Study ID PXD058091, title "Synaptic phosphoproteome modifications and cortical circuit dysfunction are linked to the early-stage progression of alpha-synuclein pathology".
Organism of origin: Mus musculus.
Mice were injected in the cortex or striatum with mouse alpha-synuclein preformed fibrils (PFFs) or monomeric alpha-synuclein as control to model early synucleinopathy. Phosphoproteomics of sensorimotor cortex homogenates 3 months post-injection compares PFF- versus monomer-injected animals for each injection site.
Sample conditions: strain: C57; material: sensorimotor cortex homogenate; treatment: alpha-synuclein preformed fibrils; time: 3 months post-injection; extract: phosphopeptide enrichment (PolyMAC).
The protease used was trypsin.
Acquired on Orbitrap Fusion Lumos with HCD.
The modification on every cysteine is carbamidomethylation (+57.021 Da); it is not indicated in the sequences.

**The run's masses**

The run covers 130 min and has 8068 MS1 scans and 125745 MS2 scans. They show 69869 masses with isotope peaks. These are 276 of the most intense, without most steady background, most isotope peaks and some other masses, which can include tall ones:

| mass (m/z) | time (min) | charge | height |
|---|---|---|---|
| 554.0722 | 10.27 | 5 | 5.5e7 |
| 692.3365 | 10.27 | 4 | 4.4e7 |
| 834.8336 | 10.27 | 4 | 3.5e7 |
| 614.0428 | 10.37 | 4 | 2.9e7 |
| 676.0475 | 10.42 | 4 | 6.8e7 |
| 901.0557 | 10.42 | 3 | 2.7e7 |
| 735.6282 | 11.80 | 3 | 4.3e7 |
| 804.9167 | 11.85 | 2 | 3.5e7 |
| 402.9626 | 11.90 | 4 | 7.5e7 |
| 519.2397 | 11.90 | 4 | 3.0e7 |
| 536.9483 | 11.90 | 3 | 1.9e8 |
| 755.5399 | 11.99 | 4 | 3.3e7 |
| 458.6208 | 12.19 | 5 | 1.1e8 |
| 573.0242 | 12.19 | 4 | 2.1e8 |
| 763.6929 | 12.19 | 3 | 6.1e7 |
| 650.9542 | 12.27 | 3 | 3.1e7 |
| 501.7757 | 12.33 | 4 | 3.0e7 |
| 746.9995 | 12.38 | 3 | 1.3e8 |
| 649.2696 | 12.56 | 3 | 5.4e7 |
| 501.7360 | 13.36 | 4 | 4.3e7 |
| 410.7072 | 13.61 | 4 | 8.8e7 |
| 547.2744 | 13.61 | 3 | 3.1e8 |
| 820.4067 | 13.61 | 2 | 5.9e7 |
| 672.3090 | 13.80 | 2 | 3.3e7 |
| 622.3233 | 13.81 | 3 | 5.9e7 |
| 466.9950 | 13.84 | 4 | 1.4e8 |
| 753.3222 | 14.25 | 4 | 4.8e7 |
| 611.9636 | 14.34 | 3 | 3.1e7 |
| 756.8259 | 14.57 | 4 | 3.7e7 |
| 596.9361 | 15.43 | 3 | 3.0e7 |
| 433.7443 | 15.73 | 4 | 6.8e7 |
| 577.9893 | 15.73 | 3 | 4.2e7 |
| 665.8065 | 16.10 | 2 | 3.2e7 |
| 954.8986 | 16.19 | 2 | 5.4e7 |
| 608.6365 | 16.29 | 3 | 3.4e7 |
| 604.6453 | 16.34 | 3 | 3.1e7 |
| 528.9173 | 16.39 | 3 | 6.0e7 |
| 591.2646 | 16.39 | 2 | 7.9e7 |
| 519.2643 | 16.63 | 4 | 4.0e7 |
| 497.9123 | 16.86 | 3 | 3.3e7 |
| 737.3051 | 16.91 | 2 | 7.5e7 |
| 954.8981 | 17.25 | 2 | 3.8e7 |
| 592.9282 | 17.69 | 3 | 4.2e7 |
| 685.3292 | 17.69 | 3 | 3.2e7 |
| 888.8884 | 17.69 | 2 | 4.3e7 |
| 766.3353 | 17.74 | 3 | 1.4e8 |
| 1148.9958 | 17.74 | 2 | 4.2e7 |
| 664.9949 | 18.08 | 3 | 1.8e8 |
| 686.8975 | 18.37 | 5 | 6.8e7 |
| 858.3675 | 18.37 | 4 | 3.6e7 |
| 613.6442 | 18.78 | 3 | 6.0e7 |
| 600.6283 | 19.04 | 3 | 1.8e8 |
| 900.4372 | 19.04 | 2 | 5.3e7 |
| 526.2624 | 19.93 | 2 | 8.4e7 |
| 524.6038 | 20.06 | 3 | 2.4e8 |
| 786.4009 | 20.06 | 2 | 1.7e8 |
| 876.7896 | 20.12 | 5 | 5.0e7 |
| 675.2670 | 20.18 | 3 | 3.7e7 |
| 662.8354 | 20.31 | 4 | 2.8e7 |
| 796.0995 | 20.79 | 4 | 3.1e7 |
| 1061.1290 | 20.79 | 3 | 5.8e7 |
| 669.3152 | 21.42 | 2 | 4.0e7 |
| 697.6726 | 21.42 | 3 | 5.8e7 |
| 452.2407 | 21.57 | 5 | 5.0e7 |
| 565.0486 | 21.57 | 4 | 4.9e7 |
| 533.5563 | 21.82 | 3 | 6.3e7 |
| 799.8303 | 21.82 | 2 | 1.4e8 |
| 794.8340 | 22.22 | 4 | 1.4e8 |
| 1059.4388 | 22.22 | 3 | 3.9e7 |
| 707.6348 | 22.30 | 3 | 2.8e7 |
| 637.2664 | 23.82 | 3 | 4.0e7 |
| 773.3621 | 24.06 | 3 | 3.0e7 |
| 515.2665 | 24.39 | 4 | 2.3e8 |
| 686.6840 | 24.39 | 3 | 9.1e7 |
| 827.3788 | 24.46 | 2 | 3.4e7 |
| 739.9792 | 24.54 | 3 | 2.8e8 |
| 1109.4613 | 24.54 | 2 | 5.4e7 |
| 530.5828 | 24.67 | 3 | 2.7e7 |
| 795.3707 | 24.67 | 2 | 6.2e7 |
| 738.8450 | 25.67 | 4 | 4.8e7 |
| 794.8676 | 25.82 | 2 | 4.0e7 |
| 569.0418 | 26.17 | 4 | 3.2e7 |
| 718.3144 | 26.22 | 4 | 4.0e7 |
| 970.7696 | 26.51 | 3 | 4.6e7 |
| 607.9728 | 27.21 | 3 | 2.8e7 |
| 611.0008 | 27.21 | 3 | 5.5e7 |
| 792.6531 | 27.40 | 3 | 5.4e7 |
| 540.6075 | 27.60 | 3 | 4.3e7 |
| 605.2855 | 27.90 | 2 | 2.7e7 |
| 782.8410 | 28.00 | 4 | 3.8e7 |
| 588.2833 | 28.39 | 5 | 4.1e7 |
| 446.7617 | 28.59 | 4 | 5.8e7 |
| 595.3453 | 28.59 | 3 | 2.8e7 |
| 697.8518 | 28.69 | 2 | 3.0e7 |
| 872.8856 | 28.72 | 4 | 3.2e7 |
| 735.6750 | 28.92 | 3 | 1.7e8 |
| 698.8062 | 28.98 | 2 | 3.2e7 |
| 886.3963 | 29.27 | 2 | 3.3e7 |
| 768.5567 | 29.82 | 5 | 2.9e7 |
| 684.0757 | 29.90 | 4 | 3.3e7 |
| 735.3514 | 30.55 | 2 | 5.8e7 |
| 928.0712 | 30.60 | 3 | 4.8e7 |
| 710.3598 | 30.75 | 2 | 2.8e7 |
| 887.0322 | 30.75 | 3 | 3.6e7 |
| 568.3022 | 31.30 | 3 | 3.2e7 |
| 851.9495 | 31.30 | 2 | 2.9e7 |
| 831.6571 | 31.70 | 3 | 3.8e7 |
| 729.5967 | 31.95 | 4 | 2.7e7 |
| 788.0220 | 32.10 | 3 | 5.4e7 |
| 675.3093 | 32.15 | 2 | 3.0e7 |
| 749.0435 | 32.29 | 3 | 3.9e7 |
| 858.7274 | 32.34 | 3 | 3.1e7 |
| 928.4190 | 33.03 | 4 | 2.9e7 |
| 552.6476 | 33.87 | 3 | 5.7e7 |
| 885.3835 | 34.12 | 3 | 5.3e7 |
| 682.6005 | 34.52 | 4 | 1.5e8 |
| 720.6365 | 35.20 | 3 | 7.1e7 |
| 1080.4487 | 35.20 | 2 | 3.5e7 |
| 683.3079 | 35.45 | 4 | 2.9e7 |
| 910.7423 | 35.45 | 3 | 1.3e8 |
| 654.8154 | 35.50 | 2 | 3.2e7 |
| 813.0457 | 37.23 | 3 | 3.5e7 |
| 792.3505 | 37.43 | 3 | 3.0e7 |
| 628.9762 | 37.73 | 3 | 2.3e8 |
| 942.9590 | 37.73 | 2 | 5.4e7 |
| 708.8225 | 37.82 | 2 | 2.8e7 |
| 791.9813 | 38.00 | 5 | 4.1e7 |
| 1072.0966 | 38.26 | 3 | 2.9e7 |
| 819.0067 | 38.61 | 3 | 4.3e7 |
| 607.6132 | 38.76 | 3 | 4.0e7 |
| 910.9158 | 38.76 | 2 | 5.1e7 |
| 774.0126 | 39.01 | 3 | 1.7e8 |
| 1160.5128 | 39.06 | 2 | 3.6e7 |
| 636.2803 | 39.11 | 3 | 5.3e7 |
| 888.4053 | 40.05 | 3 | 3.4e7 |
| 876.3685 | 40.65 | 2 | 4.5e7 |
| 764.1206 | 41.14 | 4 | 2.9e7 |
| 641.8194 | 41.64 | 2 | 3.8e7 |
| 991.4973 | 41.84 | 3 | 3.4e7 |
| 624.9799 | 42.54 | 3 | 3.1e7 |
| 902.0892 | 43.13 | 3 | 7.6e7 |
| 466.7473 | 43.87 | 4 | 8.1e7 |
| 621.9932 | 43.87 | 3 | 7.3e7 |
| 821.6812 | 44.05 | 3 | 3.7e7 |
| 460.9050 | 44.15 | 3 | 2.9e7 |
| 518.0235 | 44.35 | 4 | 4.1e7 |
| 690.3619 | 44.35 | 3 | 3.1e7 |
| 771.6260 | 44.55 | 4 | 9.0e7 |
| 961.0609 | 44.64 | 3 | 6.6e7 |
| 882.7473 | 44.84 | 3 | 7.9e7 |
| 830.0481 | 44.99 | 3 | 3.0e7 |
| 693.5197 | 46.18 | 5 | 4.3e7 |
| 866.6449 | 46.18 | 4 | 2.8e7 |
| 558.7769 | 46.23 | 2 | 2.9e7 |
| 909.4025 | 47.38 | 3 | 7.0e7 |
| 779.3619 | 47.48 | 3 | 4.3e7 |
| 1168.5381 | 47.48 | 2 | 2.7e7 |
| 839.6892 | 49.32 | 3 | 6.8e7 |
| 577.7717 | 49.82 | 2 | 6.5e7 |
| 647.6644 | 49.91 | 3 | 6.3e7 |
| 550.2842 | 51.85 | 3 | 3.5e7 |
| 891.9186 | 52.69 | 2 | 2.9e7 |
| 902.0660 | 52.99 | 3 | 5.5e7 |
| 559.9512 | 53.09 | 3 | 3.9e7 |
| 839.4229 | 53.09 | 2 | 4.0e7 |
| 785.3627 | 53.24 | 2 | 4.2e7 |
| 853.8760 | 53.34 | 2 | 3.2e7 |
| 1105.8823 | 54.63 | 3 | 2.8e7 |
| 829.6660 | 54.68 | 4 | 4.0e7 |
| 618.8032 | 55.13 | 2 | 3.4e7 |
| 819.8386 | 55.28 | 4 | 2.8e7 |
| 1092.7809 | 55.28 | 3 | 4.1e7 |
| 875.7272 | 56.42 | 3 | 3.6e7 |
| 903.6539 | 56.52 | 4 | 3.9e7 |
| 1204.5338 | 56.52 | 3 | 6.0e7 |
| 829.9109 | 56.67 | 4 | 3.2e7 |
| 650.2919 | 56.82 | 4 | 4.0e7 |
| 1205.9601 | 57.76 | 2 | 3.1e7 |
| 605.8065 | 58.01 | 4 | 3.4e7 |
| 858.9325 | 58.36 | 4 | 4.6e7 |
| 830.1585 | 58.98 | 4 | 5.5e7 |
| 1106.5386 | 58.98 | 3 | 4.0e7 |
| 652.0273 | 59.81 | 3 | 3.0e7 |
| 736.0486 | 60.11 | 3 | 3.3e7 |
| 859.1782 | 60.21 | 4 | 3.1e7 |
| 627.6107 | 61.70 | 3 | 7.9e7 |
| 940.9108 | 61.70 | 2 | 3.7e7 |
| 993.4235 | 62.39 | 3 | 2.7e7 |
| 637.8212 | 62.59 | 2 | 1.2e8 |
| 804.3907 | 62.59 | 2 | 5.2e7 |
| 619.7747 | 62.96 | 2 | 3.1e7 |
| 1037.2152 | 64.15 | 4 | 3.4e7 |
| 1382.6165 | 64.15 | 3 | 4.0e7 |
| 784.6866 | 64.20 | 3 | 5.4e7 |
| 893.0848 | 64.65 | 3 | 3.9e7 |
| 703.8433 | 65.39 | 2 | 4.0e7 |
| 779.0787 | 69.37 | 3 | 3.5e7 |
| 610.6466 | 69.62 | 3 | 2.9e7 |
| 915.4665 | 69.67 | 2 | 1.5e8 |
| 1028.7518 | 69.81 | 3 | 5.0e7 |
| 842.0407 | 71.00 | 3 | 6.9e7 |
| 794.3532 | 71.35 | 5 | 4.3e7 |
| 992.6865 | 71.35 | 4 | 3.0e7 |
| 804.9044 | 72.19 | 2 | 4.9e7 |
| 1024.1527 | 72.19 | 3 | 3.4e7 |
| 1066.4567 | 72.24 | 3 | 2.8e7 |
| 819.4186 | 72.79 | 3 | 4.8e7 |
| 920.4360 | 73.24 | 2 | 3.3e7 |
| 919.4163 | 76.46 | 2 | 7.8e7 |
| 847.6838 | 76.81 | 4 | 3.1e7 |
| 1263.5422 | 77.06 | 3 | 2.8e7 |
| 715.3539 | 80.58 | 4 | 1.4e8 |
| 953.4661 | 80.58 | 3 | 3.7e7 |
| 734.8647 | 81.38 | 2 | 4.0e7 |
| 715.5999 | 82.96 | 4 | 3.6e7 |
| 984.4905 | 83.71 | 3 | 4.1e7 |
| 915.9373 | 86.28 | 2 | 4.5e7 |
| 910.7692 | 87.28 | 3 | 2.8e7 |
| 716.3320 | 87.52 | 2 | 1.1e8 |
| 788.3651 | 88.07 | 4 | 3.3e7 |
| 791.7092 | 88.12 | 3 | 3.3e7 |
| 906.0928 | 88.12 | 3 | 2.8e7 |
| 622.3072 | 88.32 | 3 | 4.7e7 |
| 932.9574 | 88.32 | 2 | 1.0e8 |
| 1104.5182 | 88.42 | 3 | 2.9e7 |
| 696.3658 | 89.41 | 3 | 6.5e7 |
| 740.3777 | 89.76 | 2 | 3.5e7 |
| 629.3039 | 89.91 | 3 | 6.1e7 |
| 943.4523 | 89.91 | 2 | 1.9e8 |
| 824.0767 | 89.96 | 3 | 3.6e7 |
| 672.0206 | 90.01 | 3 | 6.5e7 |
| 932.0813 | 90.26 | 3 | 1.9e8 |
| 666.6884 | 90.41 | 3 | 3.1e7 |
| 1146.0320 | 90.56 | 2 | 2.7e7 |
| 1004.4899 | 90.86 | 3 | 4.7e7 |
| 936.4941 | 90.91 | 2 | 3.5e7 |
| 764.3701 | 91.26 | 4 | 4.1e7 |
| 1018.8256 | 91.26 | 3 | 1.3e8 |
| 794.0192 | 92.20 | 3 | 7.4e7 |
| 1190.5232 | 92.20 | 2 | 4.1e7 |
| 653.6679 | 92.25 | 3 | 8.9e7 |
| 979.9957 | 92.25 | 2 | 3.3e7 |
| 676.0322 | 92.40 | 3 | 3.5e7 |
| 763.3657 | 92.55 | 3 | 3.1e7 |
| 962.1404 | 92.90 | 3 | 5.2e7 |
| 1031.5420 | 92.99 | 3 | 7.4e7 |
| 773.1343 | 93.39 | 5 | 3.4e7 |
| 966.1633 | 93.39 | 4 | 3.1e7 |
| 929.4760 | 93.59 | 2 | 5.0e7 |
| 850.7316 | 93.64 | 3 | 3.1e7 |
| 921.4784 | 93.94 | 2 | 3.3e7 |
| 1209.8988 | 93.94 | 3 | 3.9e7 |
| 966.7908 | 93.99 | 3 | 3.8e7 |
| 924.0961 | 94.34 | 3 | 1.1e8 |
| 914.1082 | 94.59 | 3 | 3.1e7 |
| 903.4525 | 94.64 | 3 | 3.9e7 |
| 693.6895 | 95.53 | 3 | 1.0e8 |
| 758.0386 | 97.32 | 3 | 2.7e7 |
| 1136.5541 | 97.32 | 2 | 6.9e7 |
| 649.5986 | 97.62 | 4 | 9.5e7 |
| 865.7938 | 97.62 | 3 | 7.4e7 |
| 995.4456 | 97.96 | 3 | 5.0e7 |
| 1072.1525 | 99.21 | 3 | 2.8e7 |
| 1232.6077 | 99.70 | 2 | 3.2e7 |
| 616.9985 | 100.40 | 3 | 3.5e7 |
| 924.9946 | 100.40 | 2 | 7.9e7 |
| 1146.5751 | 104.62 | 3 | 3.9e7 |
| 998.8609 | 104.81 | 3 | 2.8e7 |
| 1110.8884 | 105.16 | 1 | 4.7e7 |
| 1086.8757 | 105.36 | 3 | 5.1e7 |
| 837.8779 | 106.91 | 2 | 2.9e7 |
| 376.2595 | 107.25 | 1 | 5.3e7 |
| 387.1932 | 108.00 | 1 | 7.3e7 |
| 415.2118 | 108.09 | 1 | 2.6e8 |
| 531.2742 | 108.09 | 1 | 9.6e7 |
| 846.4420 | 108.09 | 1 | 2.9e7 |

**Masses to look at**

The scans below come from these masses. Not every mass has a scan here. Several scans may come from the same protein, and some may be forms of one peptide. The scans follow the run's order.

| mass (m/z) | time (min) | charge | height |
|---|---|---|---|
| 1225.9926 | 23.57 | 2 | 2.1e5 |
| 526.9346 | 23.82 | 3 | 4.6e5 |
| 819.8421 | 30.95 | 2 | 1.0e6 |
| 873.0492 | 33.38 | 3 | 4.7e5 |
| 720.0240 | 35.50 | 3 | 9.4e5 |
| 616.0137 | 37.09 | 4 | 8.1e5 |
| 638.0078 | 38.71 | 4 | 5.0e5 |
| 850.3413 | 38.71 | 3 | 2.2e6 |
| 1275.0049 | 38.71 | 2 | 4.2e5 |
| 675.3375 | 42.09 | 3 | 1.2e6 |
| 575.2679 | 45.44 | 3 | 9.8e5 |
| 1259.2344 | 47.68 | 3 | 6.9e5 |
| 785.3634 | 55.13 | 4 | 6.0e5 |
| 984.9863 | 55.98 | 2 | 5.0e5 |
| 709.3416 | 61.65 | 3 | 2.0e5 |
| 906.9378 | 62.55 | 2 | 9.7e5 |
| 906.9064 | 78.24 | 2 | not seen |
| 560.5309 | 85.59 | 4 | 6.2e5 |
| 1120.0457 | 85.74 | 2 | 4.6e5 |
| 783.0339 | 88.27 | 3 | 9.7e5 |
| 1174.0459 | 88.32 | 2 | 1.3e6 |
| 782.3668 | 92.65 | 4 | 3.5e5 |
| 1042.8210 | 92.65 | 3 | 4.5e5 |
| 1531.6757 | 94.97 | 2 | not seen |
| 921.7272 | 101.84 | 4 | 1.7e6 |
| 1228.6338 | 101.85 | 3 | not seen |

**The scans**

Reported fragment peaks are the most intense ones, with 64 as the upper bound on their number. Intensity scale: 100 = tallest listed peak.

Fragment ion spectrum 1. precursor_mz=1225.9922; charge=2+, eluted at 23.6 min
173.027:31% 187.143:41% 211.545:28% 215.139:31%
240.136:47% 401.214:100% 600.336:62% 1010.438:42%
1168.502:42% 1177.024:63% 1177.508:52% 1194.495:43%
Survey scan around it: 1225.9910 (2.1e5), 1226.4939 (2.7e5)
Peak annotations: 401.214 y3, 1010.438 y8, 215.139 b2, 600.336 b5, 1194.495 y10-H3PO4, 187.143 a2, 1177.024 precursor-H3PO4^2+
Putative peptide: TLQKEADEEDS[+79.9663]DEETSYPER
Match confidence: medium, 80%

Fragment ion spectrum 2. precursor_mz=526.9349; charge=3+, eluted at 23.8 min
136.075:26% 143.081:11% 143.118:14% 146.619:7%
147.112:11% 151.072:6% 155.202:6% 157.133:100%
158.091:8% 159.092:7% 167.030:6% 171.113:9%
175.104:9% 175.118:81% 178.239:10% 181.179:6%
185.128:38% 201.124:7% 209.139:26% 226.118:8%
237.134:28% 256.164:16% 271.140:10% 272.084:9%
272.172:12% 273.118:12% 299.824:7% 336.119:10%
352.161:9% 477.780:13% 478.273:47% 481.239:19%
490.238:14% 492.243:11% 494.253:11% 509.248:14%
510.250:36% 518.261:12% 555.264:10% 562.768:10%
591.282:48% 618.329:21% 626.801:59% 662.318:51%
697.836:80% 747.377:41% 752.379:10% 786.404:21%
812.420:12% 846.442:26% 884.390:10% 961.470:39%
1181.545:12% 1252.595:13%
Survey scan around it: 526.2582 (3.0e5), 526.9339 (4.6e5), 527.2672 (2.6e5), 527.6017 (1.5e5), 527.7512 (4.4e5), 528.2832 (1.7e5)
Peak annotations: 175.118 y1, 490.238 y4, 747.377 y6, 846.442 y7, 481.239 y8^2+, 562.768 y9^2+, 1181.545 y10, 591.282 y10^2+, 1252.595 y11, 626.801 y11^2+, 662.318 y12^2+, 697.836 y13^2+, 185.128 b2, 256.164 b3, 618.329 b7, 961.470 b10, 158.091 y1-NH3, 157.133 a2, 143.081 AA internal, 271.140 AAAG internal, 336.119 GYD internal, 136.075 immonium Y
Putative peptide: ALAAAGYDVEKNNSR
Match confidence: high, 99%

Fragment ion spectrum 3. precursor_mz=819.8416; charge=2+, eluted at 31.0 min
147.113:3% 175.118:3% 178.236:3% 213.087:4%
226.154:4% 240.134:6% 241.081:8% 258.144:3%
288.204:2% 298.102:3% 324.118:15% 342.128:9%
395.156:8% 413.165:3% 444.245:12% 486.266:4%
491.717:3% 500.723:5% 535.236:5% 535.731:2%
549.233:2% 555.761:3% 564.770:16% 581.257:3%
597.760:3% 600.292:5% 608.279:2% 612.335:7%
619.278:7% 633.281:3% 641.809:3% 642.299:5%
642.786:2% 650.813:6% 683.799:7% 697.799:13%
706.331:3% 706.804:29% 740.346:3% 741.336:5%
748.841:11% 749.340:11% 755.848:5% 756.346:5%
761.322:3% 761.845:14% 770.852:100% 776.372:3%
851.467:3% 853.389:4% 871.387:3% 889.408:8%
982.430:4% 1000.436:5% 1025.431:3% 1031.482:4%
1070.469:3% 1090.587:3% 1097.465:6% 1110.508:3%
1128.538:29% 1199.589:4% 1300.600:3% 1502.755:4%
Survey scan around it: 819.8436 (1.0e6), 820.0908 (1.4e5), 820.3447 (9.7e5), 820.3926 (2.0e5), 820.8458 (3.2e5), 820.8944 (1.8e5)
Peak annotations: 147.113 y1, 444.245 y4, 612.335 y6, 851.467 y9, 1090.587 y12, 258.144 y2-H2O, 1097.465 b12-H3PO4, 770.852 precursor-H3PO4^2+, 240.134 APA internal
Putative peptide: S[+79.9663]ET[+79.9663]APAAPAAPAPAEK
Match confidence: low, 60%
Competing matches: EKQEHTSPCWT[+79.9663]R [very low, 10%]
More than one sequence is compatible with the scan.

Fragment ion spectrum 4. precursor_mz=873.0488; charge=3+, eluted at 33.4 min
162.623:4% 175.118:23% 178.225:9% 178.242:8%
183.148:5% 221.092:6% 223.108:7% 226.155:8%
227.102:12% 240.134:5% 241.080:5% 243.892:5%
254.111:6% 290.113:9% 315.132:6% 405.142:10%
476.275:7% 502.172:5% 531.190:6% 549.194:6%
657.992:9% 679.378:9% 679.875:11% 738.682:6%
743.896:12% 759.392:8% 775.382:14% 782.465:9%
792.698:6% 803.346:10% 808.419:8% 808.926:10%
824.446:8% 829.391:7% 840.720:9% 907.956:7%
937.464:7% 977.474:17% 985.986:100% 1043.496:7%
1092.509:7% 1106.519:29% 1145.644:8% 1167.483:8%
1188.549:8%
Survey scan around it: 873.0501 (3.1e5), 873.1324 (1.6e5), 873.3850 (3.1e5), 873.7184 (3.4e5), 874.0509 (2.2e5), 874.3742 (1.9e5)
Peak annotations: 175.118 y1, 782.465 y7, 679.378 y11^2+, 743.896 y12^2+, 808.419 y13^2+, 937.464 y15^2+, 985.986 y16^2+, 1043.496 y17^2+, 977.474 y16-NH3^2+, 1106.519 y19-H3PO4^2+, 290.113 b3-H2O, 549.194 b6-H3PO4, 221.092 YG internal, 227.102 PE internal, 679.875 y11^2+ isotope, 808.926 y13^2+ isotope
Putative peptide: GSYGS[+79.9663]DPEEEEYRQQLAAHSKR
Match confidence: medium, 80%
Competing matches: GS[+79.9663]YGSDPEEEEYRQQLAAHSKR [very low, 10%]
Same sequence; the site is what is uncertain.

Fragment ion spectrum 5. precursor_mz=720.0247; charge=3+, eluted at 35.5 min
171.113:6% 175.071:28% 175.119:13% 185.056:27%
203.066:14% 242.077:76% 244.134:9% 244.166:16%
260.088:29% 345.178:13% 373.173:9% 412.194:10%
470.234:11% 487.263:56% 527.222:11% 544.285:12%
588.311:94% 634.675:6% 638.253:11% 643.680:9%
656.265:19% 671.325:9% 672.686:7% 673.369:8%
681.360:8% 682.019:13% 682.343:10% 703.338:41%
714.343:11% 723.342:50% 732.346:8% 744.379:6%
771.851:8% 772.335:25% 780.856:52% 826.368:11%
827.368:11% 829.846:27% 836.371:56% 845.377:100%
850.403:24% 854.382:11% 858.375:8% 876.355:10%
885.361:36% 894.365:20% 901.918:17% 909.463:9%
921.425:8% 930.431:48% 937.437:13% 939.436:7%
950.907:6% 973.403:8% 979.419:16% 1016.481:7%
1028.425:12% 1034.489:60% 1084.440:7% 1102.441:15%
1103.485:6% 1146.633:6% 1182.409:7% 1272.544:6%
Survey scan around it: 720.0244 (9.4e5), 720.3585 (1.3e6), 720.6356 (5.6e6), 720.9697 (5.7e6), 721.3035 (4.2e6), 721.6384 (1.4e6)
Peak annotations: 244.166 y2, 744.379 y13^2+, 909.463 y16^2+, 845.377 y7-NH3, 714.343 precursor-NH3^3+
Putative peptide: NPEDKSPQLSLSPRPTS[+79.9663]PK
Match confidence: very low, 30%
Competing matches: NPEDKSPQLSLS[+79.9663]PRPTSPK [very low, 15%]; NPEDKSPQLS[+79.9663]LSPRPTSPK [very low, 10%]
Same sequence; the site is what is uncertain.

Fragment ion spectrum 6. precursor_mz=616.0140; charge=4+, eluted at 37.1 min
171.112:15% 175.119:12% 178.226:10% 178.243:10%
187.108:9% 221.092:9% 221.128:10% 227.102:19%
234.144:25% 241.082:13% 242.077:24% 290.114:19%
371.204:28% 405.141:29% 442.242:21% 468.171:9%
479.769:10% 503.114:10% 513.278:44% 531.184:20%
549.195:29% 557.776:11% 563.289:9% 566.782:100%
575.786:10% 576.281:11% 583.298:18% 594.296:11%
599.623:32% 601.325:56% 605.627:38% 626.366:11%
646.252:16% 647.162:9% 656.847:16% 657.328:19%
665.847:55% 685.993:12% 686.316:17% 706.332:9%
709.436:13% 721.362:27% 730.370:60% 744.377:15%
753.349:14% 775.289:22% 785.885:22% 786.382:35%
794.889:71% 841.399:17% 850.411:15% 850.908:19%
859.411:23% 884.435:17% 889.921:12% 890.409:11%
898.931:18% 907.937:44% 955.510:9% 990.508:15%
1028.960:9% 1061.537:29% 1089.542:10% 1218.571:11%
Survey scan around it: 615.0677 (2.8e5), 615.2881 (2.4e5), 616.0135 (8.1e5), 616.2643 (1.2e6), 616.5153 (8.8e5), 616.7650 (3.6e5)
Peak annotations: 234.144 y2, 371.204 y3, 442.242 y4, 513.278 y5, 626.366 y6, 601.325 y10^2+, 665.847 y11^2+, 730.370 y12^2+, 794.889 y13^2+, 859.411 y14^2+, 907.937 y15^2+, 605.627 y15^3+, 656.847 y11-H2O^2+, 657.328 y11-NH3^2+, 721.362 y12-H2O^2+, 785.885 y13-H2O^2+, 786.382 y13-NH3^2+, 850.411 y14-H2O^2+, 898.931 y15-H2O^2+, 1028.960 y18-NH3^2+, 290.114 b3-H3PO4, 549.195 b6-H3PO4, 646.252 b7-H3PO4, 775.289 b8-H3PO4, 221.092 YG internal, 227.102 PE internal, 850.908 y14-H2O^2+ isotope
Putative peptide: GS[+79.9663]YGSDPEEEEYRQQLAAHSK
Match confidence: medium, 70%
Competing matches: GSYGS[+79.9663]DPEEEEYRQQLAAHSK [very low, 30%]
Same sequence; the site is what is uncertain.

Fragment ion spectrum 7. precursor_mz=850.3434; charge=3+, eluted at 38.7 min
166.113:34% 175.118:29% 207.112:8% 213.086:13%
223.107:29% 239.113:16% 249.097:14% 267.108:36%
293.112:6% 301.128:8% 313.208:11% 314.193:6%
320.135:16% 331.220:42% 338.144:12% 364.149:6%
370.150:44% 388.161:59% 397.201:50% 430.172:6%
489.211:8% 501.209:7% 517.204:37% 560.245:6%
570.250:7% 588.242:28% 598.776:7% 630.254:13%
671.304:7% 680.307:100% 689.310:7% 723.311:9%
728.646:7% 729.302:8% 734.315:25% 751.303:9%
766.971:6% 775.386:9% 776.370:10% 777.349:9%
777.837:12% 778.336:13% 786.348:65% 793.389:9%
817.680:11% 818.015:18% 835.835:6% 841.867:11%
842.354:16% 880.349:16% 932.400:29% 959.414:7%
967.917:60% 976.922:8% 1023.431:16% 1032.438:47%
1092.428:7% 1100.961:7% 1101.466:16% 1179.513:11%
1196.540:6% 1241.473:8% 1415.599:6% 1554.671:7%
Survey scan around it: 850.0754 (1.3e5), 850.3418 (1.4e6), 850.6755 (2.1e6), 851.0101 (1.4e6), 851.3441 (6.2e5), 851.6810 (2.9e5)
Peak annotations: 175.118 y1, 331.220 y2, 166.113 y2^2+, 793.389 y6, 397.201 y6^2+, 729.302 y12^2+, 766.971 y19^3+, 388.161 b3, 517.204 b4, 588.242 b5, 751.303 b6, 880.349 b7, 1092.428 b9, 313.208 y2-H2O, 314.193 y2-NH3, 775.386 y6-H2O, 776.370 y6-NH3, 1196.540 y11-H3PO4, 598.776 y11-H3PO4^2+, 680.307 y12-H3PO4^2+, 786.348 y14-H3PO4^2+, 932.400 y16-H3PO4^2+, 967.917 y17-H3PO4^2+, 1032.438 y18-H3PO4^2+, 1100.961 y19-H3PO4^2+, 370.150 b3-H2O, 223.107 a2, 489.211 a4, 560.245 a5, 723.311 a6, 817.680 precursor-H3PO4^3+, 213.086 PD internal, 239.113 HE-CO internal, 249.097 HE-H2O internal, 267.108 HE internal, 293.112 YE internal, 301.128 YH internal, 320.135 HEA-H2O internal, 338.144 HEA internal, 364.149 EAY internal, 430.172 YHE internal, 501.209 YHEA internal, 818.015 precursor-H3PO4^3+ isotope, 1101.466 y19-H3PO4^2+ isotope
Putative peptide: SYHEAYEPDYGGGYS[+79.9663]PSYDRR
Match confidence: high, 99%

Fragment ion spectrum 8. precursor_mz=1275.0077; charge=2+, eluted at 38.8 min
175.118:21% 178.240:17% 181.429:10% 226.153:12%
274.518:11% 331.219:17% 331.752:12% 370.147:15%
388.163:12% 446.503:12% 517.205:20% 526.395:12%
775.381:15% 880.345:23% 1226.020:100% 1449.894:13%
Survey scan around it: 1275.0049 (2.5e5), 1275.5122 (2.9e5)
Peak annotations: 175.118 y1, 331.219 y2, 388.163 b3, 517.205 b4, 880.345 b7, 775.381 y6-H3PO4, 370.147 b3-H2O, 1226.020 precursor-H3PO4^2+
Putative peptide: SYHEAYEPDYGGGYSPS[+79.9663]YDRR
Match confidence: low, 40%
Competing matches: SYHEAYEPDYGGGYS[+79.9663]PSYDRR [low, 40%]; SYHEAYEPDY[+79.9663]GGGYSPSYDRR [very low, 5%]
Same sequence; the site is what is uncertain.

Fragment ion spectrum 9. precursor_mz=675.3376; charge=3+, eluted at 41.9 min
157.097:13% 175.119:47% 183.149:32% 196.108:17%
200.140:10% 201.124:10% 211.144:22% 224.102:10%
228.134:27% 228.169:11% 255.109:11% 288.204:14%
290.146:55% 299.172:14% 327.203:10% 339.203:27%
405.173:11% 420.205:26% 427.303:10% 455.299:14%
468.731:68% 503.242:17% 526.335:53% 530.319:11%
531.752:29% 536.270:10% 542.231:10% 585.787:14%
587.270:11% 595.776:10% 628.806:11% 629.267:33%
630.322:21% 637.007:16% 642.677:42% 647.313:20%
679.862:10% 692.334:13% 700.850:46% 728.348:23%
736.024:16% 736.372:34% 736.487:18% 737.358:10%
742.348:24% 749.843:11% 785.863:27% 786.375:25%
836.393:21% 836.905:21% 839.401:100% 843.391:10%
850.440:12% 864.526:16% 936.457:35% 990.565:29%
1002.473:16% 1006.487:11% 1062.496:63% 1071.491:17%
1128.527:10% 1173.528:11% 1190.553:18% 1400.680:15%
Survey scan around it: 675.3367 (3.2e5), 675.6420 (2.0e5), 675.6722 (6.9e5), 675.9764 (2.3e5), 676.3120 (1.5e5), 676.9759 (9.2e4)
Peak annotations: 175.119 y1, 290.146 y2, 405.173 y3, 542.231 y4, 629.267 y5, 742.348 y6, 839.401 y7, 420.205 y7^2+, 936.457 y8, 468.731 y8^2+, 749.843 y13^2+, 228.169 b2, 455.299 b4, 526.335 b5, 864.526 b8, 503.242 y9-H3PO4^2+, 1062.496 y10-H3PO4, 531.752 y10-H3PO4^2+, 1190.553 y11-H3PO4, 595.776 y11-H3PO4^2+, 1400.680 y13-H3PO4, 700.850 y13-H3PO4^2+, 736.372 y14-H3PO4^2+, 211.144 b2-NH3, 339.203 b3-NH3, 990.565 b10-H3PO4, 536.270 b10-NH3^2+, 427.303 a4, 642.677 precursor-H3PO4^3+, 200.140 VQ-CO internal, 201.124 LS internal, 228.134 VQ internal, 299.172 QVA internal, 327.203 VQV internal, 647.313 PPLSHD internal
Putative peptide: KVQVAPLQGS[+79.9663]PPLSHDDR
Match confidence: high, 99%

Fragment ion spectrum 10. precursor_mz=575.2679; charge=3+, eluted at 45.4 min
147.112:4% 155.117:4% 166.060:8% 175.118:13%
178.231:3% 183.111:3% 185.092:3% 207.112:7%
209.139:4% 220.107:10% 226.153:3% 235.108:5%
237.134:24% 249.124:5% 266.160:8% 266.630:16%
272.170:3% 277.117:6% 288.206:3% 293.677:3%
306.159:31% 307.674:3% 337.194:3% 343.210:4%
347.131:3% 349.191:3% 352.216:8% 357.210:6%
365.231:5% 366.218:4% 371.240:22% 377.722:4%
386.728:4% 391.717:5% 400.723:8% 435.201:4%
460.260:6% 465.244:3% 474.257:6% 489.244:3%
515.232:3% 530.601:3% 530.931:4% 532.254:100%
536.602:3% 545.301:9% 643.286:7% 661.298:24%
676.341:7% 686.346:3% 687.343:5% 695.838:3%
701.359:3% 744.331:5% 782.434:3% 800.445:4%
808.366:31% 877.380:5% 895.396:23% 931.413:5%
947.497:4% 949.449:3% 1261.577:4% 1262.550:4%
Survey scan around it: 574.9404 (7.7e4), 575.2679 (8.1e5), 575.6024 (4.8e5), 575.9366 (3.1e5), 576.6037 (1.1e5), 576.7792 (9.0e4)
Peak annotations: 175.118 y1, 306.159 y2, 435.201 y3, 532.254 y4, 266.630 y4^2+, 661.298 y5, 808.366 y6, 895.396 y7, 744.331 y12^2+, 237.134 b2, 365.231 b3, 515.232 y4-NH3, 643.286 y5-H2O, 877.380 y7-H2O, 1261.577 y11-H3PO4, 209.139 a2, 185.092 PS internal, 207.112 SF-CO internal, 226.153 KP internal, 235.108 SF internal, 249.124 FE-CO internal, 266.160 HK internal, 277.117 FE internal
Putative peptide: VHKPSS[+79.9663]LSFEPEMR
Match confidence: low, 50%
Competing matches: VHKPS[+79.9663]SLSFEPEMR [low, 45%]
Same sequence; the site is what is uncertain.

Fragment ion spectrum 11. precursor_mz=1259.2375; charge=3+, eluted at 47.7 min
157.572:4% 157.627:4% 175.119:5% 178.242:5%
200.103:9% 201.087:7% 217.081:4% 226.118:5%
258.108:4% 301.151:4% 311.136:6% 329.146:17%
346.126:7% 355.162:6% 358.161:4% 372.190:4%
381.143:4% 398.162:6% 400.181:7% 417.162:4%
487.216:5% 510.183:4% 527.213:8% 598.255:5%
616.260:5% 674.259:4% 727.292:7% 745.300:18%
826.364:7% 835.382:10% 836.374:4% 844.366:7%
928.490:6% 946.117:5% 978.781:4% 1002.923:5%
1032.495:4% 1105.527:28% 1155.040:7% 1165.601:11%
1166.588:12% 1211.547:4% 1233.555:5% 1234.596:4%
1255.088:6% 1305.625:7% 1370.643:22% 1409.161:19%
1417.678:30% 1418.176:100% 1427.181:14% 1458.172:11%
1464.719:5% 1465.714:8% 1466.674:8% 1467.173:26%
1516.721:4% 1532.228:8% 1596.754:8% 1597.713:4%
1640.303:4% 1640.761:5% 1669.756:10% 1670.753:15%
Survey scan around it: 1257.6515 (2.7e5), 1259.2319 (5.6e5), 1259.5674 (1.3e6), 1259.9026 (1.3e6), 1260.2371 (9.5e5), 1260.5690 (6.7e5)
Peak annotations: 175.119 y1, 226.118 y3^2+, 1105.527 y9, 1669.756 y14, 835.382 y14^2+, 1002.923 y17^2+, 1466.674 y26^2+, 200.103 b3, 329.146 b4, 400.181 b5, 487.216 b6, 616.260 b7, 745.300 b8, 844.366 b9, 1370.643 b14, 1417.678 y26-H3PO4^2+, 1458.172 y26-NH3^2+, 311.136 b4-H2O, 598.255 b7-H2O, 727.292 b8-H2O, 826.364 b9-H2O, 1597.713 b17-H2O, 301.151 a4, 372.190 a5, 201.087 AE internal, 217.081 SE internal, 258.108 QE internal, 346.126 SEE internal, 355.162 PQE internal, 358.161 EEV internal, 417.162 EASE internal, 1467.173 y26^2+ isotope, 1670.753 y14 isotope
Putative peptide: AGAEASEEVPQTSLSSARPGT[+79.9663]PSDHQPQEATQFER
Match confidence: medium, 65%
Competing matches: AGAEASEEVPQTS[+79.9663]LSSARPGTPSDHQPQEATQFER [very low, 5%]; AGAEASEEVPQTSLSS[+79.9663]ARPGTPSDHQPQEATQFER [very low, 5%]; AGAEASEEVPQTSLS[+79.9663]SARPGTPSDHQPQEATQFER [very low, 5%]
Same sequence; the site is what is uncertain.

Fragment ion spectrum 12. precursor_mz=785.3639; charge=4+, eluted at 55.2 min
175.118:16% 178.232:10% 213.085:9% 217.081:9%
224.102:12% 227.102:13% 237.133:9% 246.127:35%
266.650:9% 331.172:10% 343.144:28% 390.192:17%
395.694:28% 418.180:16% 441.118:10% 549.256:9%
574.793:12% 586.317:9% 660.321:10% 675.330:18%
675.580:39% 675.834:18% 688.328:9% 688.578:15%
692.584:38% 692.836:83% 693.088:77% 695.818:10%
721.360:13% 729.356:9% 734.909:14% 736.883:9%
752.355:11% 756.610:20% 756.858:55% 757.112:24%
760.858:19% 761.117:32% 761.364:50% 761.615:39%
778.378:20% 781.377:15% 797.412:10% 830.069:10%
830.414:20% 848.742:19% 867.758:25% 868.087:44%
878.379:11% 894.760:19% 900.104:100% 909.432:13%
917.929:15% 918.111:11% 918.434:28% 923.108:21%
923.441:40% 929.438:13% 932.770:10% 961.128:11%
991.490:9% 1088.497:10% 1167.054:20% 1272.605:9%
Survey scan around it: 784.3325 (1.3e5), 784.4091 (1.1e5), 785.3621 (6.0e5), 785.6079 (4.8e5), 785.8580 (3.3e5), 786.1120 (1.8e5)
Peak annotations: 175.118 y1, 266.650 y4^2+, 331.172 y5^2+, 395.694 y6^2+, 695.818 y11^2+, 752.355 y12^2+, 917.929 y15^2+, 1272.605 y21^2+, 848.742 y21^3+, 867.758 y22^3+, 900.104 y23^3+, 675.330 y23^4+, 441.118 b3, 909.432 y15-NH3^2+, 1167.054 y19-NH3^2+, 343.144 b3-H3PO4, 246.127 a2, 760.858 precursor-H3PO4^4+, 675.580 y23^4+ isotope, 675.834 y23^4+ 2nd isotope, 868.087 y22^3+ isotope, 918.434 y15^2+ isotope
Putative peptide: CLS[+79.9663]PGGHPVYRPAYLLENEDEERNSR
Match confidence: fairly high, 90%

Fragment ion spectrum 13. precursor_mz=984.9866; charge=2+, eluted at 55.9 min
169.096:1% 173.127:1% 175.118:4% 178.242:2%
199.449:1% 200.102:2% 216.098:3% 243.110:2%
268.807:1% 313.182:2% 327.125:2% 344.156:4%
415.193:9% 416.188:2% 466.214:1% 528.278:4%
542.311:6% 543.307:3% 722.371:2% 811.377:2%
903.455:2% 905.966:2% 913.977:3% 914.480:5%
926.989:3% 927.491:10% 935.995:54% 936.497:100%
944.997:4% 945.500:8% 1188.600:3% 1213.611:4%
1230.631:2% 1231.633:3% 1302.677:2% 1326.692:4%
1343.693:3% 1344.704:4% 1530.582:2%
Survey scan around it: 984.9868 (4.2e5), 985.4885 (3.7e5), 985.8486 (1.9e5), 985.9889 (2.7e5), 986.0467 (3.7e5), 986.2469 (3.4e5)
Peak annotations: 175.118 y1, 542.311 y4, 216.098 b2, 344.156 b3, 415.193 b4, 528.278 b5, 1230.631 y10-H3PO4, 327.125 b3-NH3, 935.995 precursor-H3PO4^2+, 936.497 precursor-H3PO4^2+ isotope, 1231.633 y10-H3PO4 isotope
Putative peptide: TNQAILSQLYQS[+79.9663]PNRR
Match confidence: medium, 65%
Competing matches: TNQAILS[+79.9663]QLYQSPNRR [very low, 20%]
Same sequence; the site is what is uncertain.

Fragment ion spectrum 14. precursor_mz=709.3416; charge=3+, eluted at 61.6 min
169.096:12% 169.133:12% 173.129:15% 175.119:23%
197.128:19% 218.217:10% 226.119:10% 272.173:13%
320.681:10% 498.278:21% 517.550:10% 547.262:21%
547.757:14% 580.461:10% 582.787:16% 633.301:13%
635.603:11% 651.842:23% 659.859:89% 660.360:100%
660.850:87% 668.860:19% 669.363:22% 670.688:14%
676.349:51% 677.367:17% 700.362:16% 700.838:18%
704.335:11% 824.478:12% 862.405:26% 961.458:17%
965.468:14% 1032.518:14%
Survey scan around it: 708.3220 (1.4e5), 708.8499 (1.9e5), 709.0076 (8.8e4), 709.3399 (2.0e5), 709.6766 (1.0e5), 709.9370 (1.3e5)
Peak annotations: 175.119 y1, 862.405 y6, 961.458 y7, 1032.518 y8, 547.262 b9^2+, 582.787 b10^2+, 498.278 b9-H3PO4^2+, 676.349 precursor-H3PO4^3+
Putative peptide: RRS[+79.9663]QGLSLDAVYHCLNR with an M+1 precursor
Match confidence: low, 45%
Competing matches: RRSQGLS[+79.9663]LDAVYHCLNR with an M+1 precursor [very low, 35%]
Same sequence; the site is what is uncertain.

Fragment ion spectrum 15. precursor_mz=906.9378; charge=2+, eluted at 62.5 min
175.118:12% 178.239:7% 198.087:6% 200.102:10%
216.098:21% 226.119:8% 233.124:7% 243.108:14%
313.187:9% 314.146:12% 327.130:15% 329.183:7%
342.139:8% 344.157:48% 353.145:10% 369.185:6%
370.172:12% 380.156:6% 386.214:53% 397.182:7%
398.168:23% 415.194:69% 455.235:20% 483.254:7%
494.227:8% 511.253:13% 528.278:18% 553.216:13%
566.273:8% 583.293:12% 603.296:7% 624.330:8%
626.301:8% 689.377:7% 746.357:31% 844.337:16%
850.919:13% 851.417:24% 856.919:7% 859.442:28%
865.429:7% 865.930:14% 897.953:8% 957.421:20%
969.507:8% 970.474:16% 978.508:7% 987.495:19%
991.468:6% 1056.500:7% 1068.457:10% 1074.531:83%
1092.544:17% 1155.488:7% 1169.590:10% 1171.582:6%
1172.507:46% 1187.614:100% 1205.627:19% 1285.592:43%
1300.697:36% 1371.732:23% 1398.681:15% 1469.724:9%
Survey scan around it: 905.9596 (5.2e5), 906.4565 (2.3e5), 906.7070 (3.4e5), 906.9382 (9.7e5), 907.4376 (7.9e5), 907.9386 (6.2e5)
Peak annotations: 175.118 y1, 386.214 y3, 553.216 y4, 844.337 y6, 957.421 y7, 1172.507 y9, 1285.592 y10, 1398.681 y11, 1469.724 y12, 216.098 b2, 344.157 b3, 415.194 b4, 528.278 b5, 369.185 y3-NH3, 455.235 y4-H3PO4, 583.293 y5-H3PO4, 746.357 y6-H3PO4, 859.442 y7-H3PO4, 987.495 y8-H3PO4, 1068.457 y8-NH3, 1074.531 y9-H3PO4, 1155.488 y9-NH3, 1187.614 y10-H3PO4, 1300.697 y11-H3PO4, 1371.732 y12-H3PO4, 198.087 b2-H2O, 327.130 b3-NH3, 397.182 b4-H2O, 398.168 b4-NH3, 511.253 b5-NH3, 624.330 b6-NH3, 200.102 QA internal, 243.108 NQ internal, 313.187 QAI internal, 314.146 NQA internal, 329.183 LSQ internal
Putative peptide: TNQAILSQLYQS[+79.9663]PNR
Match confidence: high, 99%

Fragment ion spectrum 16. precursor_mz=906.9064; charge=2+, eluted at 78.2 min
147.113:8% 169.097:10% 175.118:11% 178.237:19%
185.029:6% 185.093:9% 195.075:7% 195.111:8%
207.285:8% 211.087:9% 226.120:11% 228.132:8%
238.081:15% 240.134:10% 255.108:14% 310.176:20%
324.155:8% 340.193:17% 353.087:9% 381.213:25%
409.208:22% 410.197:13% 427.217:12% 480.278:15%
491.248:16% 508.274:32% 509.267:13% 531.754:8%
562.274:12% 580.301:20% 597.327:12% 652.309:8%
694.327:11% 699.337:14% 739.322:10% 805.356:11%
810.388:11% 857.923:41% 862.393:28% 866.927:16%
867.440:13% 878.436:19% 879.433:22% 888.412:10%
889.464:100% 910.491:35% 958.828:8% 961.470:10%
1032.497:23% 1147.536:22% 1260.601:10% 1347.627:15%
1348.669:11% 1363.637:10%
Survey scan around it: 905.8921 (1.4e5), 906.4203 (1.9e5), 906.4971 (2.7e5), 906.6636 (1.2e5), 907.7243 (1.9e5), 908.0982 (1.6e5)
Peak annotations: 175.118 y1, 562.274 y4, 699.337 y5, 862.393 y6, 961.470 y7, 1032.497 y8, 1147.536 y9, 1260.601 y10, 1347.627 y11, 353.087 b3, 255.108 b3-H3PO4, 857.923 precursor-H3PO4^2+
Putative peptide: S[+79.9663]QGLSLDAVYHCLNR
Match confidence: high, 99%

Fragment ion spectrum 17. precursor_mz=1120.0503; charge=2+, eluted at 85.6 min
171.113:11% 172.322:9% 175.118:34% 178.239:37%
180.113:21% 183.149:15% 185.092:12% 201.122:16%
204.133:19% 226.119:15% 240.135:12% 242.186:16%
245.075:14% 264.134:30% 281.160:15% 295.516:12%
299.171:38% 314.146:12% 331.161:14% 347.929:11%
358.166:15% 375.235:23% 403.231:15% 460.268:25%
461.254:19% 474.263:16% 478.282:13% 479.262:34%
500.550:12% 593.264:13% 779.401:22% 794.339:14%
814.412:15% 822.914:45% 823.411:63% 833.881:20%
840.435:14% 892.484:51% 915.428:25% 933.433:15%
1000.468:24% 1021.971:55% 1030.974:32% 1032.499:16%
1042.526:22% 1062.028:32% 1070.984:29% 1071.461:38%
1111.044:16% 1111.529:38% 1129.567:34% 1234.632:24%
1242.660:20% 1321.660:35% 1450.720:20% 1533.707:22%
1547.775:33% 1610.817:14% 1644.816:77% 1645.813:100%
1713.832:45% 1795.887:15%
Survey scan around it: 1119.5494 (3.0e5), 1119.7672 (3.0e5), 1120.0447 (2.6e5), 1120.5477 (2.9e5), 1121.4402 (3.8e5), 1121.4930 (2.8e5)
Peak annotations: 204.133 y2, 403.231 y4, 474.263 y5, 1042.526 y10, 1129.567 y11, 1242.660 y12, 1533.707 y14, 1795.887 y16, 331.161 b3, 833.881 b14^2+, 1111.044 precursor-H2O^2+, 1111.529 precursor-NH3^2+
Putative peptide: KSDIYVCMISFAHNVAAQGK
Match confidence: high, 99%

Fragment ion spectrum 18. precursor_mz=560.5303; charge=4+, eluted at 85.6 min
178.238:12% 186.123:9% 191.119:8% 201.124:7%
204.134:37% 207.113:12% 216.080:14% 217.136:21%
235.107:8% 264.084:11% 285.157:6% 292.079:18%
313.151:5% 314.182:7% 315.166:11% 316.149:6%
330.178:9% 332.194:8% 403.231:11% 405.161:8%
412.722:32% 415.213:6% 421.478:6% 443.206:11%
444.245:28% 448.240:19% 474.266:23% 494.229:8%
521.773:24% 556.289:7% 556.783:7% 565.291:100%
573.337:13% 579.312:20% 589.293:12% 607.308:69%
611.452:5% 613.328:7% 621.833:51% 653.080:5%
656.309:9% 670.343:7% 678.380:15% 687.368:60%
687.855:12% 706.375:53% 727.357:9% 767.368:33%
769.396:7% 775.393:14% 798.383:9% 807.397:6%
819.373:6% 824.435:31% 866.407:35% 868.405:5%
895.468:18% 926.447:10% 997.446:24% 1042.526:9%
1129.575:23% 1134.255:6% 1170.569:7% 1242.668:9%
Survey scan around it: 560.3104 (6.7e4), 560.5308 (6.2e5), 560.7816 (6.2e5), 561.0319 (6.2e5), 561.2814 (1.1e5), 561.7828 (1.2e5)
The same neutral mass as scan 17, in a different charge state and at about the same time. Shared peaks include that scan's y2, y4, y5, y11 and y12.
Peak annotations: 204.134 y2, 332.194 y3, 403.231 y4, 474.266 y5, 573.337 y6, 824.435 y8, 412.722 y8^2+, 895.468 y9, 448.240 y9^2+, 521.773 y10^2+, 1129.575 y11, 565.291 y11^2+, 1242.668 y12, 621.833 y12^2+, 767.368 y14^2+, 444.245 b4, 607.308 b5, 706.375 b6, 866.407 b7, 997.446 b8, 186.123 y2-H2O, 314.182 y3-H2O, 315.166 y3-NH3, 556.289 y11-H2O^2+, 556.783 y11-NH3^2+, 313.151 b3-H2O, 579.312 a5, 678.380 a6, 201.124 IS internal, 207.113 SF-CO internal, 235.107 SF internal, 264.084 CM-CO internal, 285.157 NVA internal, 292.079 CM internal, 316.149 SDI internal, 405.161 CMI internal, 443.206 SFAH internal
Putative peptide: KSDIYVCMISFAHNVAAQGK
Match confidence: high, 99%

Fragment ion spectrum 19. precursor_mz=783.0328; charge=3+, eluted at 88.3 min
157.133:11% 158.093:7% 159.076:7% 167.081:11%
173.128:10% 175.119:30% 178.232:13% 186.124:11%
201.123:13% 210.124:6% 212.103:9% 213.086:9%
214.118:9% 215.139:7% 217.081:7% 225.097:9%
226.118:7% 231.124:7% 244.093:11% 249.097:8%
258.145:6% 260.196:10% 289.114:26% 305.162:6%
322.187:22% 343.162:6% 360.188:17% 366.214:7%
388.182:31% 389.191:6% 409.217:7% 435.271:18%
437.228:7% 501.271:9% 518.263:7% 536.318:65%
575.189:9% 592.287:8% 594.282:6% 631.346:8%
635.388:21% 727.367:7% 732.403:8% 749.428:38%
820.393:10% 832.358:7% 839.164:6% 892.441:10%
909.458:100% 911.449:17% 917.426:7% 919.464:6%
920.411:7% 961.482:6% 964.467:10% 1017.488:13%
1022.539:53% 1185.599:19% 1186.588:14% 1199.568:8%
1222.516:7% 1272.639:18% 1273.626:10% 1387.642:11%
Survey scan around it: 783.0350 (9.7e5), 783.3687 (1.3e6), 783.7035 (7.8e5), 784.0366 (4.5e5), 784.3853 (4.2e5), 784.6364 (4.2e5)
Peak annotations: 175.119 y1, 322.187 y2, 435.271 y3, 536.318 y4, 635.388 y5, 749.428 y6, 909.458 y7, 1022.539 y8, 1185.599 y9, 1272.639 y10, 289.114 b3, 388.182 b4, 501.271 b5, 832.358 b8, 158.093 y1-NH3, 305.162 y2-NH3, 732.403 y6-NH3, 366.214 y6-H2O^2+, 892.441 y7-NH3, 360.188 a4, 173.128 LS-CO internal, 186.124 NV-CO internal, 201.123 LS internal, 214.118 NV internal, 215.139 TL internal, 217.081 SE internal, 244.093 DQ internal
Putative peptide: SSNVLSEDQDSYLCNVTLFR
Match confidence: high, 99%

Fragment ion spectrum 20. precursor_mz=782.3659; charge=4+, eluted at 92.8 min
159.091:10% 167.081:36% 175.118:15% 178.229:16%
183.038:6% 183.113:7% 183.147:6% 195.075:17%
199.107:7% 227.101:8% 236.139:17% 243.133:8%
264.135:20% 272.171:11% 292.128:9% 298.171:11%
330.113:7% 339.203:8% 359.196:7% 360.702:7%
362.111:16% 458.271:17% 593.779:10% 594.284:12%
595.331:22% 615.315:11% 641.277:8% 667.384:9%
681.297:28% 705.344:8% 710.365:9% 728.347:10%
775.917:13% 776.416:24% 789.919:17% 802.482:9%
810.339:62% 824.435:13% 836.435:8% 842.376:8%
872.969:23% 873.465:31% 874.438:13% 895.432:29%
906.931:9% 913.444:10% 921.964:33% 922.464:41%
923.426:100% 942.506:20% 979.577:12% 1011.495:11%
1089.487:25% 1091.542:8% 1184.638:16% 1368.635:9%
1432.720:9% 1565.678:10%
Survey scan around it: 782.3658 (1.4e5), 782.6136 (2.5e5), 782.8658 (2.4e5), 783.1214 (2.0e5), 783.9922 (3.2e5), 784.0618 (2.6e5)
Peak annotations: 175.118 y1, 272.171 y2, 458.271 y4, 595.331 y5, 298.171 y5^2+, 942.506 y8, 1184.638 y10, 921.964 y16^2+, 681.297 b5, 810.339 b6, 923.426 b7, 775.917 y14-H3PO4^2+, 872.969 y16-H3PO4^2+, 913.444 y16-NH3^2+, 1089.487 b9-H3PO4, 593.779 b10-H3PO4^2+, 895.432 a7, 199.107 PT internal, 243.133 EL internal, 362.111 PS[+79.9663]P internal, 594.284 b10-H3PO4^2+ isotope, 776.416 y14-H3PO4^2+ isotope, 873.465 y16-H3PO4^2+ isotope, 922.464 y16^2+ isotope
Putative peptide: FRDFDELPS[+79.9663]PPPS[+79.9663]PTVEISFLHSVPR
Match confidence: fairly high, 85%
Competing matches: FRDFDELPS[+79.9663]PPPSPT[+79.9663]VEISFLHSVPR [very low, 15%]
Same sequence; the site is what is uncertain.

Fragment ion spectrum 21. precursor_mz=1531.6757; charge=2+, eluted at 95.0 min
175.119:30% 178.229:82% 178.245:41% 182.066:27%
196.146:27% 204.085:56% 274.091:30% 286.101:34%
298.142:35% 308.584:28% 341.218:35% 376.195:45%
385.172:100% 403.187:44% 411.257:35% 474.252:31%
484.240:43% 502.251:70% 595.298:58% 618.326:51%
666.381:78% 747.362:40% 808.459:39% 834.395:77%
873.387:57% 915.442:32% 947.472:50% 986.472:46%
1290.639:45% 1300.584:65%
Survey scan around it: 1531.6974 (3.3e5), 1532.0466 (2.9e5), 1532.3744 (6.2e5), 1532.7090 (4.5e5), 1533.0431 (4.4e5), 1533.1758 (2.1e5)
Peak annotations: 175.119 y1, 376.195 y3, 618.326 y5, 747.362 y6, 834.395 y7, 947.472 y8, 1290.639 y11, 666.381 b6-NH3, 341.218 LIN internal
Putative peptide: QTLINIPALNDS[+79.9663]DS[+79.9663]EVEDISEIESNR with an M+1 precursor
Match confidence: medium, 80%

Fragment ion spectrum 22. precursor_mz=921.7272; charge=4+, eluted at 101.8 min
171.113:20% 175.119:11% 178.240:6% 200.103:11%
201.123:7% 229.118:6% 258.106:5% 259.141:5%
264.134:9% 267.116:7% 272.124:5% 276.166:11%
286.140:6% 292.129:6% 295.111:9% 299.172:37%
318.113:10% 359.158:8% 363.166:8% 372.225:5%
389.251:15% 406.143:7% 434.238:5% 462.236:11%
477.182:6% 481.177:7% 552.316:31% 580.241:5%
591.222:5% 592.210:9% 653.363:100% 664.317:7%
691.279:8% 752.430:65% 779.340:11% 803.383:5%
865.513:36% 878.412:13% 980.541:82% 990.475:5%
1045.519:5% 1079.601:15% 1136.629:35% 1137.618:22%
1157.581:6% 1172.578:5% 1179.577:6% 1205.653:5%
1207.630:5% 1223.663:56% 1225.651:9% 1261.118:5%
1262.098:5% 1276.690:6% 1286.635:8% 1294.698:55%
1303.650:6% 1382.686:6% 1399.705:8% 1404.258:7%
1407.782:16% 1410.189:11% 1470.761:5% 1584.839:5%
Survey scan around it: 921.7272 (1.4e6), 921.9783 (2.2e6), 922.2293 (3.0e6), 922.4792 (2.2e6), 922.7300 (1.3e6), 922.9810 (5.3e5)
Peak annotations: 175.119 y1, 276.166 y2, 389.251 y3, 552.316 y4, 653.363 y5, 752.430 y6, 865.513 y7, 980.541 y8, 1079.601 y9, 1136.629 y10, 1223.663 y11, 1294.698 y12, 1407.782 y13, 171.113 b2, 299.172 b3, 462.236 b4, 664.317 b6, 779.340 b7, 878.412 b8, 1410.189 b26^2+, 259.141 y2-NH3, 372.225 y3-NH3, 1205.653 y11-H2O, 1276.690 y12-H2O, 434.238 a4, 200.103 AQ internal, 201.123 VT internal, 229.118 DL internal, 258.106 QE internal, 264.134 QY-CO internal, 267.116 YM-CO internal, 272.124 GVD internal, 286.140 ADV internal, 292.129 QY internal, 295.111 YM internal, 318.113 MAD internal, 359.158 SGVD internal, 363.166 AQY internal, 481.177 YMAD internal
Putative peptide: VAQYMADVLEDSKDKVQENLLASGVDLVTYITR
Match confidence: high, 99%

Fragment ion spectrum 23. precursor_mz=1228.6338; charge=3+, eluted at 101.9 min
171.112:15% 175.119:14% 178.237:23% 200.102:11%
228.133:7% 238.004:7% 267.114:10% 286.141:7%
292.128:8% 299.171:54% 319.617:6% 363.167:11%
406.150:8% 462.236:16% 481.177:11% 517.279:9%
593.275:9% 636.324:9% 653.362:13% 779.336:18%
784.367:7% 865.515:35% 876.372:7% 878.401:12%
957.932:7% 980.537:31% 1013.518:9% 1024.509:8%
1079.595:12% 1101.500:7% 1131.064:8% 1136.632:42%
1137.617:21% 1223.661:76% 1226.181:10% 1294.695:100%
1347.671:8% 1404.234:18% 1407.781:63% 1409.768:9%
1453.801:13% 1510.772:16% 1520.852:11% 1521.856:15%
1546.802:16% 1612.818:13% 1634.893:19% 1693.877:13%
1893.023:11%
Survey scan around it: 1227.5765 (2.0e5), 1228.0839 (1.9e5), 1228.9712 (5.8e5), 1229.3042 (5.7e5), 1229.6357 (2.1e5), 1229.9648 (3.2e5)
The same neutral mass as scan 22, in a different charge state and at about the same time. The peaks in common include scan 22's y5, y7, y8, y9, y10, y11, y12 and y13.
Peak annotations: 175.119 y1, 653.362 y5, 865.515 y7, 980.537 y8, 1079.595 y9, 1136.632 y10, 1223.661 y11, 1294.695 y12, 1407.781 y13, 1520.852 y14, 1634.893 y15, 1510.772 y27^2+, 171.112 b2, 299.171 b3, 462.236 b4, 593.275 b5, 779.336 b7, 878.401 b8, 636.324 y5-NH3, 200.102 AQ internal, 228.133 VQ internal, 286.141 ADV internal, 292.128 QY internal, 363.167 AQY internal, 481.177 YMAD internal, 1521.856 y14 isotope
Putative peptide: VAQYMADVLEDSKDKVQENLLASGVDLVTYITR
Match confidence: high, 99%

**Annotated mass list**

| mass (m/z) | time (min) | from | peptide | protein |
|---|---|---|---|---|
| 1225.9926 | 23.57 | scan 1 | TLQKEADEEDS[+79.9663]DEETSYPER (uncertain) | Mtres1, if the peptide is right |
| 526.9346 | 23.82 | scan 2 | ALAAAGYDVEKNNSR | H1-4 (or a close relative) |
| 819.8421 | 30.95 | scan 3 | S[+79.9663]ET[+79.9663]APAAPAAPAPAEK (uncertain) | H1-4, if the peptide is right |
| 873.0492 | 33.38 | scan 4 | GSYGS[+79.9663]DPEEEEYRQQLAAHSKR (site uncertain) | Tjp2 |
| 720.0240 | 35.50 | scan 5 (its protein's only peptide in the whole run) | NPEDKSPQLSLSPRPTS[+79.9663]PK (only a guess) | Wiz, if the peptide is right (rests on one peptide) |
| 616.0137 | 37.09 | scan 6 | GS[+79.9663]YGSDPEEEEYRQQLAAHSK (site uncertain) | Tjp2 |
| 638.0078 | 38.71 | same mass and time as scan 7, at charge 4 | SYHEAYEPDYGGGYS[+79.9663]PSYDRR | Tjp2 |
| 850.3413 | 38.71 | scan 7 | SYHEAYEPDYGGGYS[+79.9663]PSYDRR | Tjp2 |
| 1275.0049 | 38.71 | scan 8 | SYHEAYEPDYGGGYSPS[+79.9663]YDRR (site uncertain) | Tjp2 |
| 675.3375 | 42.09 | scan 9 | KVQVAPLQGS[+79.9663]PPLSHDDR | Tjp2 |
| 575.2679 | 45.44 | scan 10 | VHKPSS[+79.9663]LSFEPEMR (site uncertain) | Wdfy3 |
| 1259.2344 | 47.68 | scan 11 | AGAEASEEVPQTSLSSARPGT[+79.9663]PSDHQPQEATQFER (site uncertain) | Gigyf2 |
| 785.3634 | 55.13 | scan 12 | CLS[+79.9663]PGGHPVYRPAYLLENEDEERNSR | Flad1 |
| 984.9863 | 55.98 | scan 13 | TNQAILSQLYQS[+79.9663]PNRR (site uncertain) | Elavl2 |
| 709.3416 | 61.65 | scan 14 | RRS[+79.9663]QGLSLDAVYHCLNR with an M+1 precursor (only a guess) | Wdfy3, if the peptide is right |
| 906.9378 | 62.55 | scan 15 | TNQAILSQLYQS[+79.9663]PNR | Elavl2 |
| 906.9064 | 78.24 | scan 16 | S[+79.9663]QGLSLDAVYHCLNR | Wdfy3 |
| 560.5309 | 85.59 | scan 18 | KSDIYVCMISFAHNVAAQGK | Gdi2 |
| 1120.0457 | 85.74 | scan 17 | KSDIYVCMISFAHNVAAQGK | Gdi2 |
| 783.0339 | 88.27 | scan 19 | SSNVLSEDQDSYLCNVTLFR | Atp6v1c1 |
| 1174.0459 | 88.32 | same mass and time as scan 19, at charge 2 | SSNVLSEDQDSYLCNVTLFR | Atp6v1c1 |
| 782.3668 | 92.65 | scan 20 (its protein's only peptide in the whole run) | FRDFDELPS[+79.9663]PPPS[+79.9663]PTVEISFLHSVPR (site uncertain) | Gpr165 (rests on one peptide) |
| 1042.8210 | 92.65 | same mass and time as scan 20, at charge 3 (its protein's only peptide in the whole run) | FRDFDELPS[+79.9663]PPPS[+79.9663]PTVEISFLHSVPR (site uncertain) | Gpr165 (rests on one peptide) |
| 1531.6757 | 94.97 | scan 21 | QTLINIPALNDS[+79.9663]DS[+79.9663]EVEDISEIESNR with an M+1 precursor (uncertain) | Tjp2, if the peptide is right |
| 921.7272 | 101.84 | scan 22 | VAQYMADVLEDSKDKVQENLLASGVDLVTYITR | Atp6v1c1 |
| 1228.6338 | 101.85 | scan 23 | VAQYMADVLEDSKDKVQENLLASGVDLVTYITR | Atp6v1c1 |

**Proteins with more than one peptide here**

- Scans 4, 6, 7, 8 and 9: 4 peptides of Tight junction protein 2 (Tjp2, Q9Z0U1). These scans cover residues 98-115, 225-245 and 1132-1153 of its 1167 residues. Scan 21 may belong here too.
- Scans 10 and 16: 2 peptides of WD repeat and FYVE domain-containing protein 3 (Wdfy3, Q6VNB8). These scans cover residues 965-978 and 2083-2097 of its 3508 residues. Scan 14 may belong here too.
- Scans 13 and 15: 2 peptides of ELAV-like protein 2 (Elavl2, Q60899). These scans cover residues 210-225 of its 360 residues.
- Scans 19, 22 and 23: 2 peptides of V-type proton ATPase subunit C 1 (Atp6v1c1, Q9Z1G3). These scans cover residues 72-104 and 212-231 of its 382 residues.